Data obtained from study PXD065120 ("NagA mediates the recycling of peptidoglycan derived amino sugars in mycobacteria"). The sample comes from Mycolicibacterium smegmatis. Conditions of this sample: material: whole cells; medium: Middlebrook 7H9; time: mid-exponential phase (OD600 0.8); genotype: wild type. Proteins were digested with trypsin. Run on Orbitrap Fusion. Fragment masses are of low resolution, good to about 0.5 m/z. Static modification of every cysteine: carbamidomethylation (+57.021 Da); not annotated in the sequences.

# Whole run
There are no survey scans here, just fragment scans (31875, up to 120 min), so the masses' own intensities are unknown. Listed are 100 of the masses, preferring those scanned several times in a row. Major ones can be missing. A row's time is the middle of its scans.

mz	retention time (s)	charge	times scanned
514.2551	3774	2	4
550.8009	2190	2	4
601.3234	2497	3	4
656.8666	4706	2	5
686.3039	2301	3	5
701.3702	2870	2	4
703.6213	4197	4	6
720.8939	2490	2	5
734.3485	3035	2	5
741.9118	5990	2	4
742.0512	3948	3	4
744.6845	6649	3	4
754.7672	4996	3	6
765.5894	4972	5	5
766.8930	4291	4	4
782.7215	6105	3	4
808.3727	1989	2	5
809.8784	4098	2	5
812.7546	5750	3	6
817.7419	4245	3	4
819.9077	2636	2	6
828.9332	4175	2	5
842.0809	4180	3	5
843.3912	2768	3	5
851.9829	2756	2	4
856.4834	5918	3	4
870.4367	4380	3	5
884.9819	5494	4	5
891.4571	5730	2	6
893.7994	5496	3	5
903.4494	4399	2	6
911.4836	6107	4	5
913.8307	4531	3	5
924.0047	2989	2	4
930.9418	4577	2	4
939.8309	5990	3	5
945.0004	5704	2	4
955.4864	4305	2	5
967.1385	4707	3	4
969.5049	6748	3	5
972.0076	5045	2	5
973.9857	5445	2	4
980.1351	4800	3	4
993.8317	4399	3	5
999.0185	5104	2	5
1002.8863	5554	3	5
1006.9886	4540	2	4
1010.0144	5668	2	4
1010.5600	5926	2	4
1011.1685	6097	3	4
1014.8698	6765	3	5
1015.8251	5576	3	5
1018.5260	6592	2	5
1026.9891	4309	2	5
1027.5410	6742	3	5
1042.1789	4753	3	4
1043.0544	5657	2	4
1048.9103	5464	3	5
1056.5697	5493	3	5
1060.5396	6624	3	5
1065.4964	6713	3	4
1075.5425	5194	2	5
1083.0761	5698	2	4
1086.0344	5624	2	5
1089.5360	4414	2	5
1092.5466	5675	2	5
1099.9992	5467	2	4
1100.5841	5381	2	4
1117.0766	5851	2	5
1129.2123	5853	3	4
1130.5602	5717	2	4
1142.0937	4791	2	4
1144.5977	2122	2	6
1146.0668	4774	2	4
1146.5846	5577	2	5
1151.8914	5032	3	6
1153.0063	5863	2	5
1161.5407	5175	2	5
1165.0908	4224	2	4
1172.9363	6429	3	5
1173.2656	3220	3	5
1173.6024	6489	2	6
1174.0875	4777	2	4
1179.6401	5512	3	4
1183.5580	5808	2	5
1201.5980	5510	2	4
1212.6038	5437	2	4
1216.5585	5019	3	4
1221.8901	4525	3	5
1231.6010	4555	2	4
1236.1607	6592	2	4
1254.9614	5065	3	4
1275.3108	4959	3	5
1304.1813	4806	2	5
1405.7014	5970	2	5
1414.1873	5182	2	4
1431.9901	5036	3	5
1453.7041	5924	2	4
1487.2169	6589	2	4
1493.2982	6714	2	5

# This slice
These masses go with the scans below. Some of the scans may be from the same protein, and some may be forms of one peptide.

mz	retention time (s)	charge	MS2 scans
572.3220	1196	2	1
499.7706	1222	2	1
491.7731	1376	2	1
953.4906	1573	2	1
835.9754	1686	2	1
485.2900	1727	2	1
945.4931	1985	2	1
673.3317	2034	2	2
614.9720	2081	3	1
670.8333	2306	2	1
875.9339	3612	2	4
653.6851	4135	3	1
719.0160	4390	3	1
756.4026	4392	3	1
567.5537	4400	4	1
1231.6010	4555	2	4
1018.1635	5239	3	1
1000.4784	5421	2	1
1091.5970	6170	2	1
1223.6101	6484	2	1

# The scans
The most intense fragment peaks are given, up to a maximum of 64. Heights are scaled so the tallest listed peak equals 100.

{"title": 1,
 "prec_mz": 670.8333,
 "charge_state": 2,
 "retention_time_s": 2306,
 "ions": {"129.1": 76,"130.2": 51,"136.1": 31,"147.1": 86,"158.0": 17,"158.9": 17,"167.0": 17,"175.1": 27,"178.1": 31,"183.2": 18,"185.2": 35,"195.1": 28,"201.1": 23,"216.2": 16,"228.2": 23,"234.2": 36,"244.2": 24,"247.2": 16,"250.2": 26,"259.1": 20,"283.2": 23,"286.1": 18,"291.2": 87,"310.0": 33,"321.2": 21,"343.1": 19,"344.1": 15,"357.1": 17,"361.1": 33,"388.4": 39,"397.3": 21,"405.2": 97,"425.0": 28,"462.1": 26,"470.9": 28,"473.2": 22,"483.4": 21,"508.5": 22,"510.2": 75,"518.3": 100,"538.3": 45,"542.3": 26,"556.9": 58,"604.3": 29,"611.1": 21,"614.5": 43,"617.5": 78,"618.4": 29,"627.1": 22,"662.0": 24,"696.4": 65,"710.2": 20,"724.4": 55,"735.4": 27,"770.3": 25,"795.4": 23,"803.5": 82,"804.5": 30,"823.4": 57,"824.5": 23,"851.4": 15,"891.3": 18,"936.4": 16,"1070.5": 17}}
Annotation:
* 147.1 = y1+
* 234.2 = y2+
* 291.2 = y3+
* 405.2 = y4+
* 518.3 = y5+
* 617.5 = y6+
* 803.5 = y7+
* 470.9 = y8++
* 556.9 = y10++
* 614.5 = y11++
* 538.3 = b5+
* 724.4 = b6+
* 823.4 = b7+
* 936.4 = b8+
* 129.1 = y1-H2O+
* 216.2 = y2-H2O+
* 201.1 = a2+
* 662.0 = precursor-H2O++
* 618.4 = y6+ isotope
* 804.5 = y7+ isotope
* 824.5 = b7+ isotope
Call: LDDGHWVINGSK [very high, 99%]
Protein: Acyl-CoA dehydrogenase FadE19 (MSMEI_4598, I7GDZ5)

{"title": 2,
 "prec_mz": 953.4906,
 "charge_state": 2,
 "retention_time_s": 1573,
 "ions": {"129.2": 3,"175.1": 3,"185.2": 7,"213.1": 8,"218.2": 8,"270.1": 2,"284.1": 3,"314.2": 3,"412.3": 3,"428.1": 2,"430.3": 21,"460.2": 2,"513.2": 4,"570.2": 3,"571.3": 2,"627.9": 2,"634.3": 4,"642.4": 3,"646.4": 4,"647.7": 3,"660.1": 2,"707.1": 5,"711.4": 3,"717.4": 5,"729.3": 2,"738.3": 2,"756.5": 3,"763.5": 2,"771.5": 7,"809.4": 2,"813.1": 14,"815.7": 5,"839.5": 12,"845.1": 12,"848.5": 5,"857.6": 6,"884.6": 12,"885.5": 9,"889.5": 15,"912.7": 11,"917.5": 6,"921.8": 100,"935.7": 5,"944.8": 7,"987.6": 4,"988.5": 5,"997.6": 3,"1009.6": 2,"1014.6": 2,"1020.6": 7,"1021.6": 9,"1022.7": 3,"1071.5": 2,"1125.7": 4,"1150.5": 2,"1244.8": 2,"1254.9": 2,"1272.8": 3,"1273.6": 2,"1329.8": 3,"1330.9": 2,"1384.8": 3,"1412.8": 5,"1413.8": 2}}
Annotation:
* 218.2 = y2+
* 430.3 = y4+
* 634.3 = y6+
* 213.1 = b2+
* 314.2 = b3+
* 642.4 = b6+
* 771.5 = b7+
* 997.6 = b9+
* 1125.7 = b10+
* 1272.8 = b11+
* 1329.8 = b12+
* 845.1 = b15++
* 129.2 = y1-H2O+
* 412.3 = y4-H2O+
* 763.5 = y7-H2O+
* 1020.6 = y9-H2O+
* 1021.6 = y9-NH3+
* 185.2 = a2+
* 1244.8 = a11+
* 1022.7 = y9-NH3+ isotope
* 1273.6 = b11+ isotope
* 1330.9 = b12+ isotope
Call: IVTATREPEKFGM(ox)PDAK [very high, 99%]
Protein: AAA_3 ATPase associated with various cellular activities (MSMEI_3066, I7FDE1)

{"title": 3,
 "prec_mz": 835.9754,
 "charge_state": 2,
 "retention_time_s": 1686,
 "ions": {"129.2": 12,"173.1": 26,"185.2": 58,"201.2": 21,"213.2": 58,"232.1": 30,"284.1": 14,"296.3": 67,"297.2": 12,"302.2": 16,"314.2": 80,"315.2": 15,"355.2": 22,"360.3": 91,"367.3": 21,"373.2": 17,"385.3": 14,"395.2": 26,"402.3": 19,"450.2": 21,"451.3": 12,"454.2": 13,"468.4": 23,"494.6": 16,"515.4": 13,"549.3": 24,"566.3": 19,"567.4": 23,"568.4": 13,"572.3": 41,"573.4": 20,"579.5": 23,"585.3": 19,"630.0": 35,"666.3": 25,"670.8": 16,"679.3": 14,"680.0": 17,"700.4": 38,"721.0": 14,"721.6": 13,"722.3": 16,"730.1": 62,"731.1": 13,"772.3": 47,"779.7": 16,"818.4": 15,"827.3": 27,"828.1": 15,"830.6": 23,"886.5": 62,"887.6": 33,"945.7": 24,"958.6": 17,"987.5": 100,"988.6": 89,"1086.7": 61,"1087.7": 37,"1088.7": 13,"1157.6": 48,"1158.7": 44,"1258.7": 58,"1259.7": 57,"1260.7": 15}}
Annotation:
* 360.3 = y3+
* 572.3 = y5+
* 700.4 = y6+
* 886.5 = y8+
* 987.5 = y9+
* 1086.7 = y10+
* 1157.6 = y11+
* 579.5 = y11++
* 1258.7 = y12+
* 630.0 = y12++
* 679.3 = y13++
* 730.1 = y14++
* 779.7 = y15++
* 213.2 = b2+
* 314.2 = b3+
* 585.3 = b6+
* 129.2 = y1-H2O+
* 296.3 = b3-H2O+
* 395.2 = b4-H2O+
* 567.4 = b6-H2O+
* 185.2 = a2+
* 385.3 = a4+
* 573.4 = y5+ isotope
* 887.6 = y8+ isotope
* 1087.7 = y10+ isotope
* 1158.7 = y11+ isotope
* 1259.7 = y12+ isotope
Call: LVTVTAVTGEKPDGRK [very high, 99%]
Protein: Acyl-CoA dehydrogenase FadE19 (MSMEI_4598, I7GDZ5)

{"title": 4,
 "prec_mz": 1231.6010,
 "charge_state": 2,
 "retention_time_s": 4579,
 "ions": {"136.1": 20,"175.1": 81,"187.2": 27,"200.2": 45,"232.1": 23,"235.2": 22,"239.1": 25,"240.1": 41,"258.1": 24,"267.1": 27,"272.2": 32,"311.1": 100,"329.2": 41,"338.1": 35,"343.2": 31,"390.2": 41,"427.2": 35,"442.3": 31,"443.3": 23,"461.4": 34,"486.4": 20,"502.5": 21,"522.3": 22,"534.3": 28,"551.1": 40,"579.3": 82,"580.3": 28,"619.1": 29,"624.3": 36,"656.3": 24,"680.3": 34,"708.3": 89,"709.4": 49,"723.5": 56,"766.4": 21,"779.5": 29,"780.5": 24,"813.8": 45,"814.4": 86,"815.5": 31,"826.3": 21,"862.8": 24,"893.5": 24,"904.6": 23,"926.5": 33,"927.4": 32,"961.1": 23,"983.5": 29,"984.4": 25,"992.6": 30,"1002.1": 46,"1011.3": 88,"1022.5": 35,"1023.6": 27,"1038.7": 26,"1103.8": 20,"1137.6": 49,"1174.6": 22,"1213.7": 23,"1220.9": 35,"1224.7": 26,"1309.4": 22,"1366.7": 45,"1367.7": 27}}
Annotation:
* 175.1 = y1+
* 232.1 = y2+
* 390.2 = y4+
* 461.4 = y5+
* 624.3 = y6+
* 723.5 = y7+
* 893.5 = y9+
* 1022.5 = y10+
* 1137.6 = y11+
* 1366.7 = y14+
* 1011.3 = y20++
* 258.1 = b3+
* 329.2 = b4+
* 442.3 = b5+
* 579.3 = b6+
* 708.3 = b7+
* 779.5 = b8+
* 926.5 = b9+
* 983.5 = b10+
* 240.1 = b3-H2O+
* 311.1 = b4-H2O+
* 136.1 = immonium Y
* 580.3 = b6+ isotope
* 709.4 = b7+ isotope
* 1023.6 = y10+ isotope
* 1367.7 = y14+ isotope
Call: AVSALHEAFGLGGDDEAVVYAGTGR [very high, 99%]
Protein: Aspartokinase (ask, I7GFK4)

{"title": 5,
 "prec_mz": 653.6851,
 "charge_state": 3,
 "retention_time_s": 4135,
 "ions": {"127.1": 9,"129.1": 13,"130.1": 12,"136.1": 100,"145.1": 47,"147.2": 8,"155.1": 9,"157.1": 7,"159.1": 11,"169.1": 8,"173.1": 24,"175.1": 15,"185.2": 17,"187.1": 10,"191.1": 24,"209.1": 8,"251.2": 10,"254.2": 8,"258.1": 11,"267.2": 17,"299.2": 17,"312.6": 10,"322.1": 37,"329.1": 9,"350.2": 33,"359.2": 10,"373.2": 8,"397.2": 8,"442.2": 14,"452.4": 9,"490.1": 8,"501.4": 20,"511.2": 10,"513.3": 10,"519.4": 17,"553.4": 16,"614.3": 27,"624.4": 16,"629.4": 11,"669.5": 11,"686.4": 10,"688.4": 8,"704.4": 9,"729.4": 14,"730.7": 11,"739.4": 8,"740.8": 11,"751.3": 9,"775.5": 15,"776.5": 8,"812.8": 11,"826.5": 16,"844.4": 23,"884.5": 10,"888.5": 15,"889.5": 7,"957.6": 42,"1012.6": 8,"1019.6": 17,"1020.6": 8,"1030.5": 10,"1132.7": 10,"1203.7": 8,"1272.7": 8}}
Annotation:
* 147.2 = y1+
* 519.4 = y4+
* 704.4 = y6+
* 775.5 = y7+
* 888.5 = y8+
* 1019.6 = y9+
* 1132.7 = y10+
* 1203.7 = y11+
* 812.8 = y15++
* 173.1 = b2+
* 614.3 = b5+
* 129.1 = y1-H2O+
* 501.4 = y4-H2O+
* 686.4 = y6-H2O+
* 155.1 = b2-H2O+
* 145.1 = a2+
* 136.1 = immonium Y
* 776.5 = y7+ isotope
* 889.5 = y8+ isotope
* 1020.6 = y9+ isotope
Call: TAYYDAAALMLAGKPFKK [very high, 99%]
Protein: Acyl-CoA dehydrogenase FadE19 (MSMEI_4598, I7GDZ5)

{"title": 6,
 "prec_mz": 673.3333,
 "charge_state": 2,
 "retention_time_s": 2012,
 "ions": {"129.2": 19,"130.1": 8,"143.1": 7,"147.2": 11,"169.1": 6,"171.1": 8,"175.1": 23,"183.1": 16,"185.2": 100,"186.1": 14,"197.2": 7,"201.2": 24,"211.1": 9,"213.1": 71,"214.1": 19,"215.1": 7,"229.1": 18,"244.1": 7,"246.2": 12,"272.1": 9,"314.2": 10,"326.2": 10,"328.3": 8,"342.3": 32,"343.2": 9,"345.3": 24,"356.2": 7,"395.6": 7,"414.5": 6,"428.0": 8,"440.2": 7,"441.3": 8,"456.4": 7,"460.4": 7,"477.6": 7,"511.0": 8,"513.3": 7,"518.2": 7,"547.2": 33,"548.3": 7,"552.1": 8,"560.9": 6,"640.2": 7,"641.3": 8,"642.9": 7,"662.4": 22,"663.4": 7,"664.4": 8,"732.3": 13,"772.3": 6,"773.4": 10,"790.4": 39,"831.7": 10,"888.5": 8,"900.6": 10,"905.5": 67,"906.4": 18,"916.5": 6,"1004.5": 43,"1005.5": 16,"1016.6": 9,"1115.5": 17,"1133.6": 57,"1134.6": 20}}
Annotation:
* 175.1 = y1+
* 246.2 = y2+
* 345.3 = y3+
* 460.4 = y4+
* 547.2 = y5+
* 662.4 = y6+
* 790.4 = y7+
* 395.6 = y7++
* 905.5 = y8+
* 1004.5 = y9+
* 1133.6 = y10+
* 213.1 = b2+
* 342.3 = b3+
* 441.3 = b4+
* 229.1 = y2-NH3+
* 328.3 = y3-NH3+
* 772.3 = y7-H2O+
* 773.4 = y7-NH3+
* 1115.5 = y10-H2O+
* 185.2 = a2+
* 314.2 = a3+
* 664.4 = precursor-H2O++
* 548.3 = y5+ isotope
* 663.4 = y6+ isotope
* 906.4 = y8+ isotope
* 1005.5 = y9+ isotope
* 1134.6 = y10+ isotope
Call: LVEVDQDSDVAR [very high, 99%]
Protein: Transcriptional regulatory protein PadR (MSMEG_0469, A0QPP3)

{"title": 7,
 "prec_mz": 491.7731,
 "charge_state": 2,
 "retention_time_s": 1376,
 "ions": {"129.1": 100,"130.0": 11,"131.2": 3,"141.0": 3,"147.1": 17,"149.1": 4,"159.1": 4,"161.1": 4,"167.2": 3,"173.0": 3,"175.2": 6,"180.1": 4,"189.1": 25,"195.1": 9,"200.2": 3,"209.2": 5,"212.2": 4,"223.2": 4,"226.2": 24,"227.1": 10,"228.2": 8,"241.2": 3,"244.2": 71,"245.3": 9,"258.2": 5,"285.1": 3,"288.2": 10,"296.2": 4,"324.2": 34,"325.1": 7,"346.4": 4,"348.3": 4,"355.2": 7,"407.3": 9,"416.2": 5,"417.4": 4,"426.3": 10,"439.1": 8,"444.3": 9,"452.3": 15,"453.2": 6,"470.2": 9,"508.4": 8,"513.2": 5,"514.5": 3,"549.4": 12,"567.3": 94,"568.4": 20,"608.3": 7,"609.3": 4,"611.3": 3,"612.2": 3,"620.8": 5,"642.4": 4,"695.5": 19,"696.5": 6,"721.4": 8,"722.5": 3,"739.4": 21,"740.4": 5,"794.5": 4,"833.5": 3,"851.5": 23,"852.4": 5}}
Annotation:
* 147.1 = y1+
* 244.2 = y2+
* 470.2 = y4+
* 567.3 = y5+
* 695.5 = y6+
* 348.3 = y6++
* 794.5 = y7+
* 851.5 = y8+
* 426.3 = y8++
* 189.1 = b2+
* 288.2 = b3+
* 416.2 = b4+
* 513.2 = b5+
* 739.4 = b7+
* 129.1 = y1-H2O+
* 226.2 = y2-H2O+
* 355.2 = y3-H2O+
* 452.3 = y4-H2O+
* 549.4 = y5-H2O+
* 833.5 = y8-H2O+
* 721.4 = b7-H2O+
* 161.1 = a2+
* 568.4 = y5+ isotope
* 696.5 = y6+ isotope
* 722.5 = b7-H2O+ isotope
* 740.4 = b7+ isotope
* 852.4 = y8+ isotope
Call: MGVKPPEPK [very high, 99%]
Protein: AAA_3 ATPase associated with various cellular activities (MSMEI_3066, I7FDE1)

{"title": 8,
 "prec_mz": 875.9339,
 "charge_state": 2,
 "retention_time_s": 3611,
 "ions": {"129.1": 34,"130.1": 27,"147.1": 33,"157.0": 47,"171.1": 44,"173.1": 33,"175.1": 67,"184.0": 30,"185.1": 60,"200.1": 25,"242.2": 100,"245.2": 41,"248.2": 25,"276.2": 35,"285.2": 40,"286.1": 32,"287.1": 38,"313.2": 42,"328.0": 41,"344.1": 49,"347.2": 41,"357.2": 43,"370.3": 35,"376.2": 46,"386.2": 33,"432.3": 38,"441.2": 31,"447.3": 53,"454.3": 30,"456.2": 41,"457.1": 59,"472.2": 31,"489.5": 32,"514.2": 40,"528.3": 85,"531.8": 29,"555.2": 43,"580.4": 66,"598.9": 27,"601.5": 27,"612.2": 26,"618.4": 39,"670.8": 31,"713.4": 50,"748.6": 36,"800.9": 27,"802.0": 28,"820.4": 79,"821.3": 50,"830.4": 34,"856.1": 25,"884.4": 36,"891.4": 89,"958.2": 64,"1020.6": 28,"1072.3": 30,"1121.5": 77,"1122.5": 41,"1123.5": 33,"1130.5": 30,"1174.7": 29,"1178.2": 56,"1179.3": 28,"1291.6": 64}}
Annotation:
* 147.1 = y1+
* 248.2 = y2+
* 376.2 = y4+
* 447.3 = y5+
* 820.4 = y10+
* 891.4 = y11+
* 1020.6 = y12+
* 1121.5 = y13+
* 1291.6 = y15+
* 185.1 = b2+
* 242.2 = b3+
* 313.2 = b4+
* 129.1 = y1-H2O+
* 612.2 = b7-H2O+
* 713.4 = b8-H2O+
* 157.0 = a2+
* 432.3 = a5+
* 821.3 = y10+ isotope
* 1122.5 = y13+ isotope
Call: ALGAFGLTEAGGGSDAGATK [very high, 99%]
Protein: Acyl-CoA dehydrogenase FadE19 (MSMEI_4598, I7GDZ5)

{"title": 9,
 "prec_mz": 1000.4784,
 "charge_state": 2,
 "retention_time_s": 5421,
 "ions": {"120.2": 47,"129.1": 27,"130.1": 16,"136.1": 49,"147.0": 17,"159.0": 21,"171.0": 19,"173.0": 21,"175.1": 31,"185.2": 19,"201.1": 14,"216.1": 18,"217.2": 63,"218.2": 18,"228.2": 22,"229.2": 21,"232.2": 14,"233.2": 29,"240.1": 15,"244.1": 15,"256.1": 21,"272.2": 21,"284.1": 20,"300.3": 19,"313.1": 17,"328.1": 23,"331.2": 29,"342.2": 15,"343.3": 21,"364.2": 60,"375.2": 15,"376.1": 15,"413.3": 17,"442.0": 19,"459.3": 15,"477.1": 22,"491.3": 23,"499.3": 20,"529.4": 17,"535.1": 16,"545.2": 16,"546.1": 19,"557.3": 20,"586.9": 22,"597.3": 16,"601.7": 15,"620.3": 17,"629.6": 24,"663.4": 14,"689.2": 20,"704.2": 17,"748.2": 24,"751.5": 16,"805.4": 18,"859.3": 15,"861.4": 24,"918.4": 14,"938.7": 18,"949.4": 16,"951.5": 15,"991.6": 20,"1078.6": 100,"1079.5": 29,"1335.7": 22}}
Annotation:
* 218.2 = y2+
* 331.2 = y3+
* 751.5 = y6+
* 1078.6 = y9+
* 1335.7 = y12+
* 217.2 = b2+
* 364.2 = b3+
* 129.1 = y1-H2O+
* 459.3 = y4+ or b4-H2O+
* 120.2 = immonium F
* 136.1 = immonium Y
* 1079.5 = y9+ isotope
Call: TDFLSTGSLPDDYEQLAK [very high, 99%]
Protein: Acyl-CoA dehydrogenase FadE19 (MSMEI_4598, I7GDZ5)

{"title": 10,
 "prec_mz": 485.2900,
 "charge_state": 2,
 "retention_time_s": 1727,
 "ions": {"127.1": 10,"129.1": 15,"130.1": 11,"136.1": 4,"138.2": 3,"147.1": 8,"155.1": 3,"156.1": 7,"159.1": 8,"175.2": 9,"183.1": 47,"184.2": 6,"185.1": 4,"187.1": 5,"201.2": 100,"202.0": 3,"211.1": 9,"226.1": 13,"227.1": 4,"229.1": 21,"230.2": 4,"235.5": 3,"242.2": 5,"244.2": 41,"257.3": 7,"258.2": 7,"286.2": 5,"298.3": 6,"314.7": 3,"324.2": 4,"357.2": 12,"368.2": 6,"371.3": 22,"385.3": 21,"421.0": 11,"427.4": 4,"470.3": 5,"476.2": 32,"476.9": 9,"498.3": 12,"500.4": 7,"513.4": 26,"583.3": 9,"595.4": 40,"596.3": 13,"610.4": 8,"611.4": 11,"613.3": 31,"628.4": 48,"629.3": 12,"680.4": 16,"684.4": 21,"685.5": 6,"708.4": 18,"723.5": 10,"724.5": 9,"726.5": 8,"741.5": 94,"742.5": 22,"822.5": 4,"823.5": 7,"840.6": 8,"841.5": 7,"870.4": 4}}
Annotation:
* 147.1 = y1+
* 244.2 = y2+
* 357.2 = y3+
* 513.4 = y4+
* 257.3 = y4++
* 628.4 = y5+
* 314.7 = y5++
* 741.5 = y6+
* 371.3 = y6++
* 840.6 = y7+
* 421.0 = y7++
* 229.1 = b2+
* 613.3 = b5+
* 726.5 = b6+
* 129.1 = y1-H2O+
* 226.1 = y2-H2O+
* 610.4 = y5-H2O+
* 611.4 = y5-NH3+
* 723.5 = y6-H2O+
* 822.5 = y7-H2O+
* 211.1 = b2-H2O+
* 324.2 = b3-H2O+
* 595.4 = b5-H2O+
* 708.4 = b6-H2O+
* 201.2 = a2+
* 476.2 = precursor-H2O++
* 629.3 = y5+ isotope
* 742.5 = y6+ isotope
Call: EVIDRLPK [very high, 99%]
Protein: Nucleotidyl transferase (mpg1, I7G505)

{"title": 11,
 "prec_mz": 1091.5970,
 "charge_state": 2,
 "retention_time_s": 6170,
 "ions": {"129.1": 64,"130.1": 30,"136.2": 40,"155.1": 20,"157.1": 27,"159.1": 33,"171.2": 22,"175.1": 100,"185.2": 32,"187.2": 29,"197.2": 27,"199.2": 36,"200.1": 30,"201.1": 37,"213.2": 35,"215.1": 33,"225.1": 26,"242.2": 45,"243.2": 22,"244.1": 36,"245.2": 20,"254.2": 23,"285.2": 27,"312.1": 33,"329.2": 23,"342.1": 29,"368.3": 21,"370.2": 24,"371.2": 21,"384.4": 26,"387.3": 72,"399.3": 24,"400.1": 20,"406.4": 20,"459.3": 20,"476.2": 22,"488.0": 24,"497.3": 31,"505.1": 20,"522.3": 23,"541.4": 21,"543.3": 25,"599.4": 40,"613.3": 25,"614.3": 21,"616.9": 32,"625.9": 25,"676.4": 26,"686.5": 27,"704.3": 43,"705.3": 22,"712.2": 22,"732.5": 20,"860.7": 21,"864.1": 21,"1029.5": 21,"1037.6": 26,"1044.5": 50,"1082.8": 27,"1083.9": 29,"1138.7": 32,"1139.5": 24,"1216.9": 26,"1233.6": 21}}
Annotation:
* 175.1 = y1+
* 387.3 = y3+
* 599.4 = y5+
* 1138.7 = y10+
* 329.2 = b3+
* 704.3 = b6+
* 1044.5 = b9+
* 157.1 = y1-H2O+
* 370.2 = y3-NH3+
* 197.2 = b2-NH3+
* 312.1 = b3-NH3+
* 676.4 = a6+
* 686.5 = b12++ or b6-H2O+
* 1082.8 = precursor-H2O++
* 136.2 = immonium Y
* 705.3 = b6+ isotope
Call: GRDYVIPQDVVEVIPDVLR [high, 90%]
Protein: AAA_3 ATPase associated with various cellular activities (MSMEI_3066, I7FDE1)

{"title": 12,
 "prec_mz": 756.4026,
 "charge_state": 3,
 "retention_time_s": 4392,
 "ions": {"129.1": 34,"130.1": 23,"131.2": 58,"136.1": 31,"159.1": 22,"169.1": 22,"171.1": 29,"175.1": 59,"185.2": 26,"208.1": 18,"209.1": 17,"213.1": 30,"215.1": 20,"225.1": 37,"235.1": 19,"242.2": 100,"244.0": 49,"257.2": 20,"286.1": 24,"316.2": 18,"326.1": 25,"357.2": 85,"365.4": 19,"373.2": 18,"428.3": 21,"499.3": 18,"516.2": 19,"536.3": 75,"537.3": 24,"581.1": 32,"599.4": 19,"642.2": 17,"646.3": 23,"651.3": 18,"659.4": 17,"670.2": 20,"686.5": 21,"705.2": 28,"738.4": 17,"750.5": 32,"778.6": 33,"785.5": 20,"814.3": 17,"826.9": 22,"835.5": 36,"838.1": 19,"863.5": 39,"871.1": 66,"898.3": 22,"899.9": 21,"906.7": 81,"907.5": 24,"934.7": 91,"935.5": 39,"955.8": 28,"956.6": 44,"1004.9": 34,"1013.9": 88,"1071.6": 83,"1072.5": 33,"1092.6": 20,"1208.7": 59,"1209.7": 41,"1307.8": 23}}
Annotation:
* 175.1 = y1+
* 373.2 = y3+
* 536.3 = y4+
* 651.3 = y5+
* 326.1 = y5++
* 750.5 = y6+
* 863.5 = y7+
* 934.7 = y8+
* 1071.6 = y9+
* 1208.7 = y10+
* 1307.8 = y11+
* 778.6 = y13++
* 835.5 = y14++
* 871.1 = y15++
* 581.1 = y15+++
* 906.7 = y16++
* 1013.9 = y18++
* 242.2 = b2+
* 357.2 = b3+
* 257.2 = y2-NH3+
* 225.1 = b2-NH3+
* 499.3 = a5+
* 136.1 = immonium Y
* 537.3 = y4+ isotope
* 935.5 = y8+ isotope
* 1072.5 = y9+ isotope
* 1209.7 = y10+ isotope
Call: LQDVAANTFVHHALVDYVVR [very high, 99%]
Protein: AAA_3 ATPase associated with various cellular activities (MSMEI_3066, I7FDE1)

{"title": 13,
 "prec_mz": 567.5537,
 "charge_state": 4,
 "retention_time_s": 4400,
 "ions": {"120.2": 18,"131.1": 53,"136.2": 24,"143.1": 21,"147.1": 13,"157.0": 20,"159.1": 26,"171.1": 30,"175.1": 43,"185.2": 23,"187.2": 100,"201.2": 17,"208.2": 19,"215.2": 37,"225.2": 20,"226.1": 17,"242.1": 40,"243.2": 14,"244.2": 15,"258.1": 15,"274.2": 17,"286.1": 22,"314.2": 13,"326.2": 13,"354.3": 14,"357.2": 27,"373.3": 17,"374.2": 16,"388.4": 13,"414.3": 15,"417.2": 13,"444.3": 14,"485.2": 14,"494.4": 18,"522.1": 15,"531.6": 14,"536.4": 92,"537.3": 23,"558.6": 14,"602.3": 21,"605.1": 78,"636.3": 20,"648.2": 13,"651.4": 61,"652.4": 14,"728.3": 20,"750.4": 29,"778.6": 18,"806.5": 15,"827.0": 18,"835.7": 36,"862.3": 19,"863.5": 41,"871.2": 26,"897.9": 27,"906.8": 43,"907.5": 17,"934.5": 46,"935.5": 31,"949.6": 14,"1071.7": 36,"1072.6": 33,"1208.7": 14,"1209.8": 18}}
Same neutral mass as scan 12, at another charge and at about the same time. The peaks in common include scan 12's y7+, y8+, y9+, y10+, y13++, y14++, y15++ and y16++.
Annotation:
* 175.1 = y1+
* 274.2 = y2+
* 373.3 = y3+
* 187.2 = y3++
* 536.4 = y4+
* 651.4 = y5+
* 326.2 = y5++
* 750.4 = y6+
* 863.5 = y7+
* 934.5 = y8+
* 1071.7 = y9+
* 1208.7 = y10+
* 605.1 = y10++
* 778.6 = y13++
* 835.7 = y14++
* 871.2 = y15++
* 906.8 = y16++
* 242.1 = b2+
* 357.2 = b3+
* 225.2 = b2-NH3+
* 120.2 = immonium F
* 136.2 = immonium Y
* 537.3 = y4+ isotope
* 652.4 = y5+ isotope
* 935.5 = y8+ isotope
Call: LQDVAANTFVHHALVDYVVR [very high, 99%]
Protein: AAA_3 ATPase associated with various cellular activities (MSMEI_3066, I7FDE1)

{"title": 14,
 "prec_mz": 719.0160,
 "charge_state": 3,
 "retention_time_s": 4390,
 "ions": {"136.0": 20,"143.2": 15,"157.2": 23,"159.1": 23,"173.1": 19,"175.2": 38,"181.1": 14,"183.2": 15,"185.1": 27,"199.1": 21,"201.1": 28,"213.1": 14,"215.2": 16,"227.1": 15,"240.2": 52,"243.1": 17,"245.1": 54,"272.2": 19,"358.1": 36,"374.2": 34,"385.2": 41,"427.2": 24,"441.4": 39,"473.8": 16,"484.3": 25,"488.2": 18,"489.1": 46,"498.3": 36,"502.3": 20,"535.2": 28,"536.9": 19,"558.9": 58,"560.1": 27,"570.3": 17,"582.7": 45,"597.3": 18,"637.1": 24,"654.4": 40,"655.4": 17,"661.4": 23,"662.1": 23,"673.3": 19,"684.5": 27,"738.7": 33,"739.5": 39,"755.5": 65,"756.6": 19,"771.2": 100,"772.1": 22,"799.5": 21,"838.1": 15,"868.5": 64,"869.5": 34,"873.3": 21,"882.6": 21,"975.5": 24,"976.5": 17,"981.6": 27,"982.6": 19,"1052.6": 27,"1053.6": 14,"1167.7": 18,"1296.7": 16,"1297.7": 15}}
Annotation:
* 175.2 = y1+
* 427.2 = y3+
* 498.3 = y4+
* 597.3 = y5+
* 654.4 = y6+
* 755.5 = y7+
* 868.5 = y8+
* 981.6 = y9+
* 1052.6 = y10+
* 1167.7 = y11+
* 1296.7 = y12+
* 771.2 = y14++
* 502.3 = b5+
* 157.2 = y1-H2O+
* 272.2 = y2-H2O+
* 240.2 = b3-H2O+
* 484.3 = b5-H2O+
* 655.4 = y6+ isotope
* 756.6 = y7+ isotope
* 869.5 = y8+ isotope
* 982.6 = y9+ isotope
* 1053.6 = y10+ isotope
* 1297.7 = y12+ isotope
Call: GSIEDIPM(ox)EDAILTGVAHDR [very high, 99%]
Protein: Aspartokinase (ask, I7GFK4)

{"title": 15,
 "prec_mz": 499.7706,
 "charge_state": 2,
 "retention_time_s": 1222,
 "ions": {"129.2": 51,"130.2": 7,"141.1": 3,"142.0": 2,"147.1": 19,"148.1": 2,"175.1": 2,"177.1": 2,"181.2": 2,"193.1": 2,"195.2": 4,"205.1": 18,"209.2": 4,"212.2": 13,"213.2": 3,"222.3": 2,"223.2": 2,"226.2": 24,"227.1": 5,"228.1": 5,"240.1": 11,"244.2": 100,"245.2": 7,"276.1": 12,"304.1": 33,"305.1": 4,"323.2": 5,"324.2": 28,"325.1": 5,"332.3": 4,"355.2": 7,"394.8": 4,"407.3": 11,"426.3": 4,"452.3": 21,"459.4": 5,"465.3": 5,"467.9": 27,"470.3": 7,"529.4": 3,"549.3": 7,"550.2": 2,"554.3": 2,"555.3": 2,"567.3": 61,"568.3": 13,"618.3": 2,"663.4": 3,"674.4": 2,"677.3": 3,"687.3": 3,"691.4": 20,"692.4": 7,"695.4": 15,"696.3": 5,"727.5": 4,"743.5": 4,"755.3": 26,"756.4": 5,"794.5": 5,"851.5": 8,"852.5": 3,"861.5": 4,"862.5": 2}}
Against scan 7, this peptide measures about 16.00 Da heavier. The peaks in common include that scan's y1+, y2+, y4+, y5+, y6+, y7+, y8+ and y8++. Moved by the same mass: scan 7's b2+ to 205.1, b3+ to 304.1, b5+ to 529.4, b7+ to 755.3.
Annotation:
* 147.1 = y1+
* 244.2 = y2+
* 470.3 = y4+
* 567.3 = y5+
* 695.4 = y6+
* 794.5 = y7+
* 851.5 = y8+
* 426.3 = y8++
* 205.1 = b2+
* 304.1 = b3+
* 529.4 = b5+
* 755.3 = b7+
* 129.2 = y1-H2O+
* 226.2 = y2-H2O+
* 355.2 = y3-H2O+
* 452.3 = y4-H2O+
* 549.3 = y5-H2O+
* 177.1 = a2+
* 276.1 = a3+
* 568.3 = y5+ isotope
* 696.3 = y6+ isotope
* 756.4 = b7+ isotope
Call: M(ox)GVKPPEPK [very high, 99%]
Protein: AAA_3 ATPase associated with various cellular activities (MSMEI_3066, I7FDE1)

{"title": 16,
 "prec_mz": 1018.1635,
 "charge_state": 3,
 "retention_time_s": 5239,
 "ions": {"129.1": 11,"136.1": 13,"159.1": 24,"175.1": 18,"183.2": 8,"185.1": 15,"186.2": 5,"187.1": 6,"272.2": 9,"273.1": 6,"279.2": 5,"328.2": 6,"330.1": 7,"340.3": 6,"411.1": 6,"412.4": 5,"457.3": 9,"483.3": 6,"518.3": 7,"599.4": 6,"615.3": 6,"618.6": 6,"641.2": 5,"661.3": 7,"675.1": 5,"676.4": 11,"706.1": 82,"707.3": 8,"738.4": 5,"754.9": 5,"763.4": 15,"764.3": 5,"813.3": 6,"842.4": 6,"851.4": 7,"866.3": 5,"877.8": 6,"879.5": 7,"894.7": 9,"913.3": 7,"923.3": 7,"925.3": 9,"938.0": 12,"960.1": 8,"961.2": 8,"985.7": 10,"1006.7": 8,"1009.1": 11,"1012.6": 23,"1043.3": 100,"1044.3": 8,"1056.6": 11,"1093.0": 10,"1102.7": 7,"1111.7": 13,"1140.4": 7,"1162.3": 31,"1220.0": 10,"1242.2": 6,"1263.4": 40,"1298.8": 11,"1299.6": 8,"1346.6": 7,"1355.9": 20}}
Annotation:
* 175.1 = y1+
* 1056.6 = y9+
* 706.1 = y12++
* 763.4 = y13++
* 894.7 = y15++
* 938.0 = y16++
* 1043.3 = y18++
* 1111.7 = y19++
* 1162.3 = y20++
* 1220.0 = y21++
* 1263.4 = y22++
* 1298.8 = y23++
* 866.3 = y23+++
* 1355.9 = y24++
* 457.3 = b4+
* 615.3 = b6+
* 129.1 = a2+
* 1012.6 = precursor-H2O+++
* 159.1 = immonium W
Call: VGWNASDTHPLSFDDVRVPEENLLGER [very high, 99%]
Protein: Acyl-CoA dehydrogenase FadE19 (MSMEI_4598, I7GDZ5)

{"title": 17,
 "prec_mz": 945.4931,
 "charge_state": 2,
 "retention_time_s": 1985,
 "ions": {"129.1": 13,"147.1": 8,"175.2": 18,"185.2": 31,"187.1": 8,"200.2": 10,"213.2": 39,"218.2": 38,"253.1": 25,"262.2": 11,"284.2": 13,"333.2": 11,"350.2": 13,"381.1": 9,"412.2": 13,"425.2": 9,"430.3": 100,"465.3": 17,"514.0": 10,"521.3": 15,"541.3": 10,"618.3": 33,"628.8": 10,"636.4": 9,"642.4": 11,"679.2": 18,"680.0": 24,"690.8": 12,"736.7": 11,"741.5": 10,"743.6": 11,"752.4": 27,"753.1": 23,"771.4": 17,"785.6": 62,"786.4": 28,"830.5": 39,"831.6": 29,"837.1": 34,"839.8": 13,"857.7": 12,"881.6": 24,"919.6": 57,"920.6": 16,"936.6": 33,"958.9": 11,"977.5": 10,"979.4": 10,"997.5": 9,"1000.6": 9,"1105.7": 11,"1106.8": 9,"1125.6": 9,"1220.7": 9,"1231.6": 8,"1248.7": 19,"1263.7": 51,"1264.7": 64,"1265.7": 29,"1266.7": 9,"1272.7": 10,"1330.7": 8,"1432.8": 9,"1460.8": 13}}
Against scan 2, this peptide measures about 15.99 Da lighter. Shared peaks include that scan's b2+, b6+, b7+, b9+, b10+, b11+, y2+ and y4+. Moved by the same mass, divided by the ion's charge: that scan's b15++ to 837.1, y6+ to 618.3.
Annotation:
* 147.1 = y1+
* 218.2 = y2+
* 333.2 = y3+
* 430.3 = y4+
* 618.3 = y6+
* 1248.7 = y11+
* 213.2 = b2+
* 642.4 = b6+
* 771.4 = b7+
* 997.5 = b9+
* 1125.6 = b10+
* 1272.7 = b11+
* 1460.8 = b13+
* 837.1 = b15++
* 129.1 = y1-H2O+
* 200.2 = y2-H2O+
* 412.2 = y4-H2O+
* 1231.6 = y11-NH3+
* 830.5 = y15-H2O++
* 185.2 = a2+
* 936.6 = precursor-H2O++
Call: IVTATREPEKFGMPDAK [very high, 99%]
Protein: AAA_3 ATPase associated with various cellular activities (MSMEI_3066, I7FDE1)

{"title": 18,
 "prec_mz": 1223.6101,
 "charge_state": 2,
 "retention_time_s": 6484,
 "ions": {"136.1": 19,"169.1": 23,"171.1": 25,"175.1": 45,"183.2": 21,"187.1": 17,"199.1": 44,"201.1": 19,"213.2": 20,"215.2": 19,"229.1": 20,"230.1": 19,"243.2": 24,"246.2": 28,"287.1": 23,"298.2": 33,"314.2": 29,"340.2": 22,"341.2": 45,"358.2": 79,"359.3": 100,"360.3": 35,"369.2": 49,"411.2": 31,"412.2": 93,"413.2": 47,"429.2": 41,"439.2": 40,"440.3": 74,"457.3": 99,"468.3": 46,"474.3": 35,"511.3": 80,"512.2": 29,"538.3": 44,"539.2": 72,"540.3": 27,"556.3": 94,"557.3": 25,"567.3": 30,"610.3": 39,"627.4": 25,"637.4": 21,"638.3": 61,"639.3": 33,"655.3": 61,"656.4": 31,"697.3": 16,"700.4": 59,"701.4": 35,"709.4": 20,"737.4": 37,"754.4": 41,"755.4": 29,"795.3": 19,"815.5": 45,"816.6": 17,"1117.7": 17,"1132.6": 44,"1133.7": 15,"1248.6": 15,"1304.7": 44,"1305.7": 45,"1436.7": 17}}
Annotation:
* 175.1 = y1+
* 246.2 = y2+
* 359.3 = y3+
* 474.3 = y4+
* 700.4 = y6+
* 815.5 = y7+
* 1132.6 = y10+
* 1304.7 = y12+
* 243.2 = b3+
* 358.2 = b4+
* 457.3 = b5+
* 556.3 = b6+
* 655.3 = b7+
* 754.4 = b8+
* 229.1 = y2-NH3+
* 709.4 = y13-H2O++
* 340.2 = b4-H2O+
* 439.2 = b5-H2O+
* 440.3 = b5-NH3+
* 538.3 = b6-H2O+
* 539.2 = b6-NH3+
* 637.4 = b7-H2O+
* 638.3 = b7-NH3+
* 737.4 = b8-NH3+
* 215.2 = a3+
* 429.2 = a5+
* 627.4 = a7+
* 341.2 = y3-H2O+ or b4-NH3+
* 360.3 = y3+ isotope
* 540.3 = b6-NH3+ isotope
* 557.3 = b6+ isotope
* 639.3 = b7-NH3+ isotope
* 656.4 = b7+ isotope
* 701.4 = y6+ isotope
* 816.6 = y7+ isotope
* 1133.7 = y10+ isotope
Call: AGNDVVVVVSAMGDTTDDLLDLAR [very high, 99%]
Protein: Aspartokinase (ask, I7GFK4)

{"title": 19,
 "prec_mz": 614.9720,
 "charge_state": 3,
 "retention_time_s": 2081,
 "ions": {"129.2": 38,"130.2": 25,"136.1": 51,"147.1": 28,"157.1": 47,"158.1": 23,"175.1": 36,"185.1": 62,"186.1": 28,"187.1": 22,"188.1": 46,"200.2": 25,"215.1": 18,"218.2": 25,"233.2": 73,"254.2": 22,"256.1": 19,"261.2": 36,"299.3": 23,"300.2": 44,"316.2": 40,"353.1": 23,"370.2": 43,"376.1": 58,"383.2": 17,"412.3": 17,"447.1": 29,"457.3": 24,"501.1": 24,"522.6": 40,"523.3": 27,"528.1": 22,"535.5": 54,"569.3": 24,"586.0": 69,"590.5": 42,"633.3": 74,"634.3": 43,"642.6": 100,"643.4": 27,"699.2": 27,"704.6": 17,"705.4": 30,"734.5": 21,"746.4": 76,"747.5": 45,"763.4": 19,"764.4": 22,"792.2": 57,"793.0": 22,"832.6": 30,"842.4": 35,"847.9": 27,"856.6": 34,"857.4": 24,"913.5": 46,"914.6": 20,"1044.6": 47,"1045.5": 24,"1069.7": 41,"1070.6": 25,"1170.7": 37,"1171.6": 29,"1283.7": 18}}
Annotation:
* 147.1 = y1+
* 218.2 = y2+
* 590.5 = y5+
* 705.4 = y6+
* 842.4 = y7+
* 913.5 = y8+
* 1069.7 = y10+
* 535.5 = y10++
* 1170.7 = y11+
* 586.0 = y11++
* 1283.7 = y12+
* 642.6 = y12++
* 699.2 = y13++
* 734.5 = y14++
* 792.2 = y15++
* 856.6 = y16++
* 261.2 = b2+
* 376.1 = b3+
* 447.1 = b4+
* 129.2 = y1-H2O+
* 200.2 = y2-H2O+
* 233.2 = a2+
* 914.6 = y8+ isotope
* 1070.6 = y10+ isotope
* 1171.6 = y11+ isotope
Call: MEDAILTGVAHDRSEAK [very high, 99%]
Protein: Aspartokinase (ask, I7GFK4)

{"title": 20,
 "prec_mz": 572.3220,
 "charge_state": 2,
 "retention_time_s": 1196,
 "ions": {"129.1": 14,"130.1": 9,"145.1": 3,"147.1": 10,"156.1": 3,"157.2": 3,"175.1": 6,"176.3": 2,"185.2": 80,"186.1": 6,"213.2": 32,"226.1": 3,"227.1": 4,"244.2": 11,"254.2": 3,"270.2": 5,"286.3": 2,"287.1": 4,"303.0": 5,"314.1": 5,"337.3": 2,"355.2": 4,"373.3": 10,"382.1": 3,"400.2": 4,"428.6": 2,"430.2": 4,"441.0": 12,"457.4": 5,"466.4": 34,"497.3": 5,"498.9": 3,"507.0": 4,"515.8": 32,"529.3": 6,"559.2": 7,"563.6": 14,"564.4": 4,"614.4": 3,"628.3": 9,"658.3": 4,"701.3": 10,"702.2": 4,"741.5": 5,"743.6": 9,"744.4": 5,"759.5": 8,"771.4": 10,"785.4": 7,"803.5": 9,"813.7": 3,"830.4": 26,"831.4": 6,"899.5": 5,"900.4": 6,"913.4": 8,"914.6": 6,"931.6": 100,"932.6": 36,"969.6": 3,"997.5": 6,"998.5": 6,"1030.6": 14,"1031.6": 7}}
Against scan 17, the neutral mass is about 746.34 Da lighter. The peaks in common include scan 17's b2+, b7+, b9+ and y1+.
Annotation:
* 147.1 = y1+
* 373.3 = y3+
* 658.3 = y5+
* 759.5 = y6+
* 830.4 = y7+
* 931.6 = y8+
* 466.4 = y8++
* 1030.6 = y9+
* 515.8 = y9++
* 213.2 = b2+
* 314.1 = b3+
* 771.4 = b7+
* 997.5 = b9+
* 129.1 = y1-H2O+
* 355.2 = y3-H2O+
* 741.5 = y6-H2O+
* 913.4 = y8-H2O+
* 185.2 = a2+
* 286.3 = a3+
* 614.4 = a6+
* 743.6 = a7+
* 969.6 = a9+
* 563.6 = precursor-H2O++
* 831.4 = y7+ isotope
* 932.6 = y8+ isotope
* 1031.6 = y9+ isotope
Call: IVTATREPEK [very high, 98%]
Protein: AAA_3 ATPase associated with various cellular activities (MSMEI_3066, I7FDE1)

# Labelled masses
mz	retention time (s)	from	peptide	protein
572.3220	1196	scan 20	IVTATREPEK	AAA_3 ATPase associated with various cellular activities (I7FDE1)
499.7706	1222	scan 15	M(ox)GVKPPEPK	AAA_3 ATPase associated with various cellular activities (I7FDE1)
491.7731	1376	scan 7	MGVKPPEPK	AAA_3 ATPase associated with various cellular activities (I7FDE1)
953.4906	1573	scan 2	IVTATREPEKFGM(ox)PDAK	AAA_3 ATPase associated with various cellular activities (I7FDE1)
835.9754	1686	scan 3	LVTVTAVTGEKPDGRK	Acyl-CoA dehydrogenase FadE19 (I7GDZ5)
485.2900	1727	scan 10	EVIDRLPK	mpg1
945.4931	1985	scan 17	IVTATREPEKFGMPDAK	AAA_3 ATPase associated with various cellular activities (I7FDE1)
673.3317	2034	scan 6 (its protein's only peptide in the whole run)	LVEVDQDSDVAR	Transcriptional regulatory protein PadR (A0QPP3) (rests on one peptide)
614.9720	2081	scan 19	MEDAILTGVAHDRSEAK	ask
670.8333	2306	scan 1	LDDGHWVINGSK	Acyl-CoA dehydrogenase FadE19 (I7GDZ5)
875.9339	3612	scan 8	ALGAFGLTEAGGGSDAGATK	Acyl-CoA dehydrogenase FadE19 (I7GDZ5)
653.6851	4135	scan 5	TAYYDAAALMLAGKPFKK	Acyl-CoA dehydrogenase FadE19 (I7GDZ5)
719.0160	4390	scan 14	GSIEDIPM(ox)EDAILTGVAHDR	ask
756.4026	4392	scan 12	LQDVAANTFVHHALVDYVVR	AAA_3 ATPase associated with various cellular activities (I7FDE1)
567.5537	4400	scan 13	LQDVAANTFVHHALVDYVVR	AAA_3 ATPase associated with various cellular activities (I7FDE1)
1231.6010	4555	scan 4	AVSALHEAFGLGGDDEAVVYAGTGR	ask
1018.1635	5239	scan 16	VGWNASDTHPLSFDDVRVPEENLLGER	Acyl-CoA dehydrogenase FadE19 (I7GDZ5)
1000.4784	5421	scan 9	TDFLSTGSLPDDYEQLAK	Acyl-CoA dehydrogenase FadE19 (I7GDZ5)
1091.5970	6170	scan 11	GRDYVIPQDVVEVIPDVLR	AAA_3 ATPase associated with various cellular activities (I7FDE1)
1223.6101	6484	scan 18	AGNDVVVVVSAMGDTTDDLLDLAR	ask

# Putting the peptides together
- Scans 1, 3, 5, 8, 9 and 16: 6 peptides of Acyl-CoA dehydrogenase FadE19 (MSMEI_4598, I7GDZ5). These scans cover residues 2-19, 124-143, 148-159, 172-187, 210-236 and 305-322 of its 387 residues.
- Scans 2, 7, 11, 12, 13, 15, 17 and 20: 5 peptides of AAA_3 ATPase associated with various cellular activities (MSMEI_3066, I7FDE1). These scans cover residues 231-239, 250-286 and 313-331 of its 387 residues.
- Scans 4, 14, 18 and 19: 4 peptides of Aspartokinase (ask, I7GFK4). These scans cover residues 32-55, 243-266 and 397-421 of its 421 residues.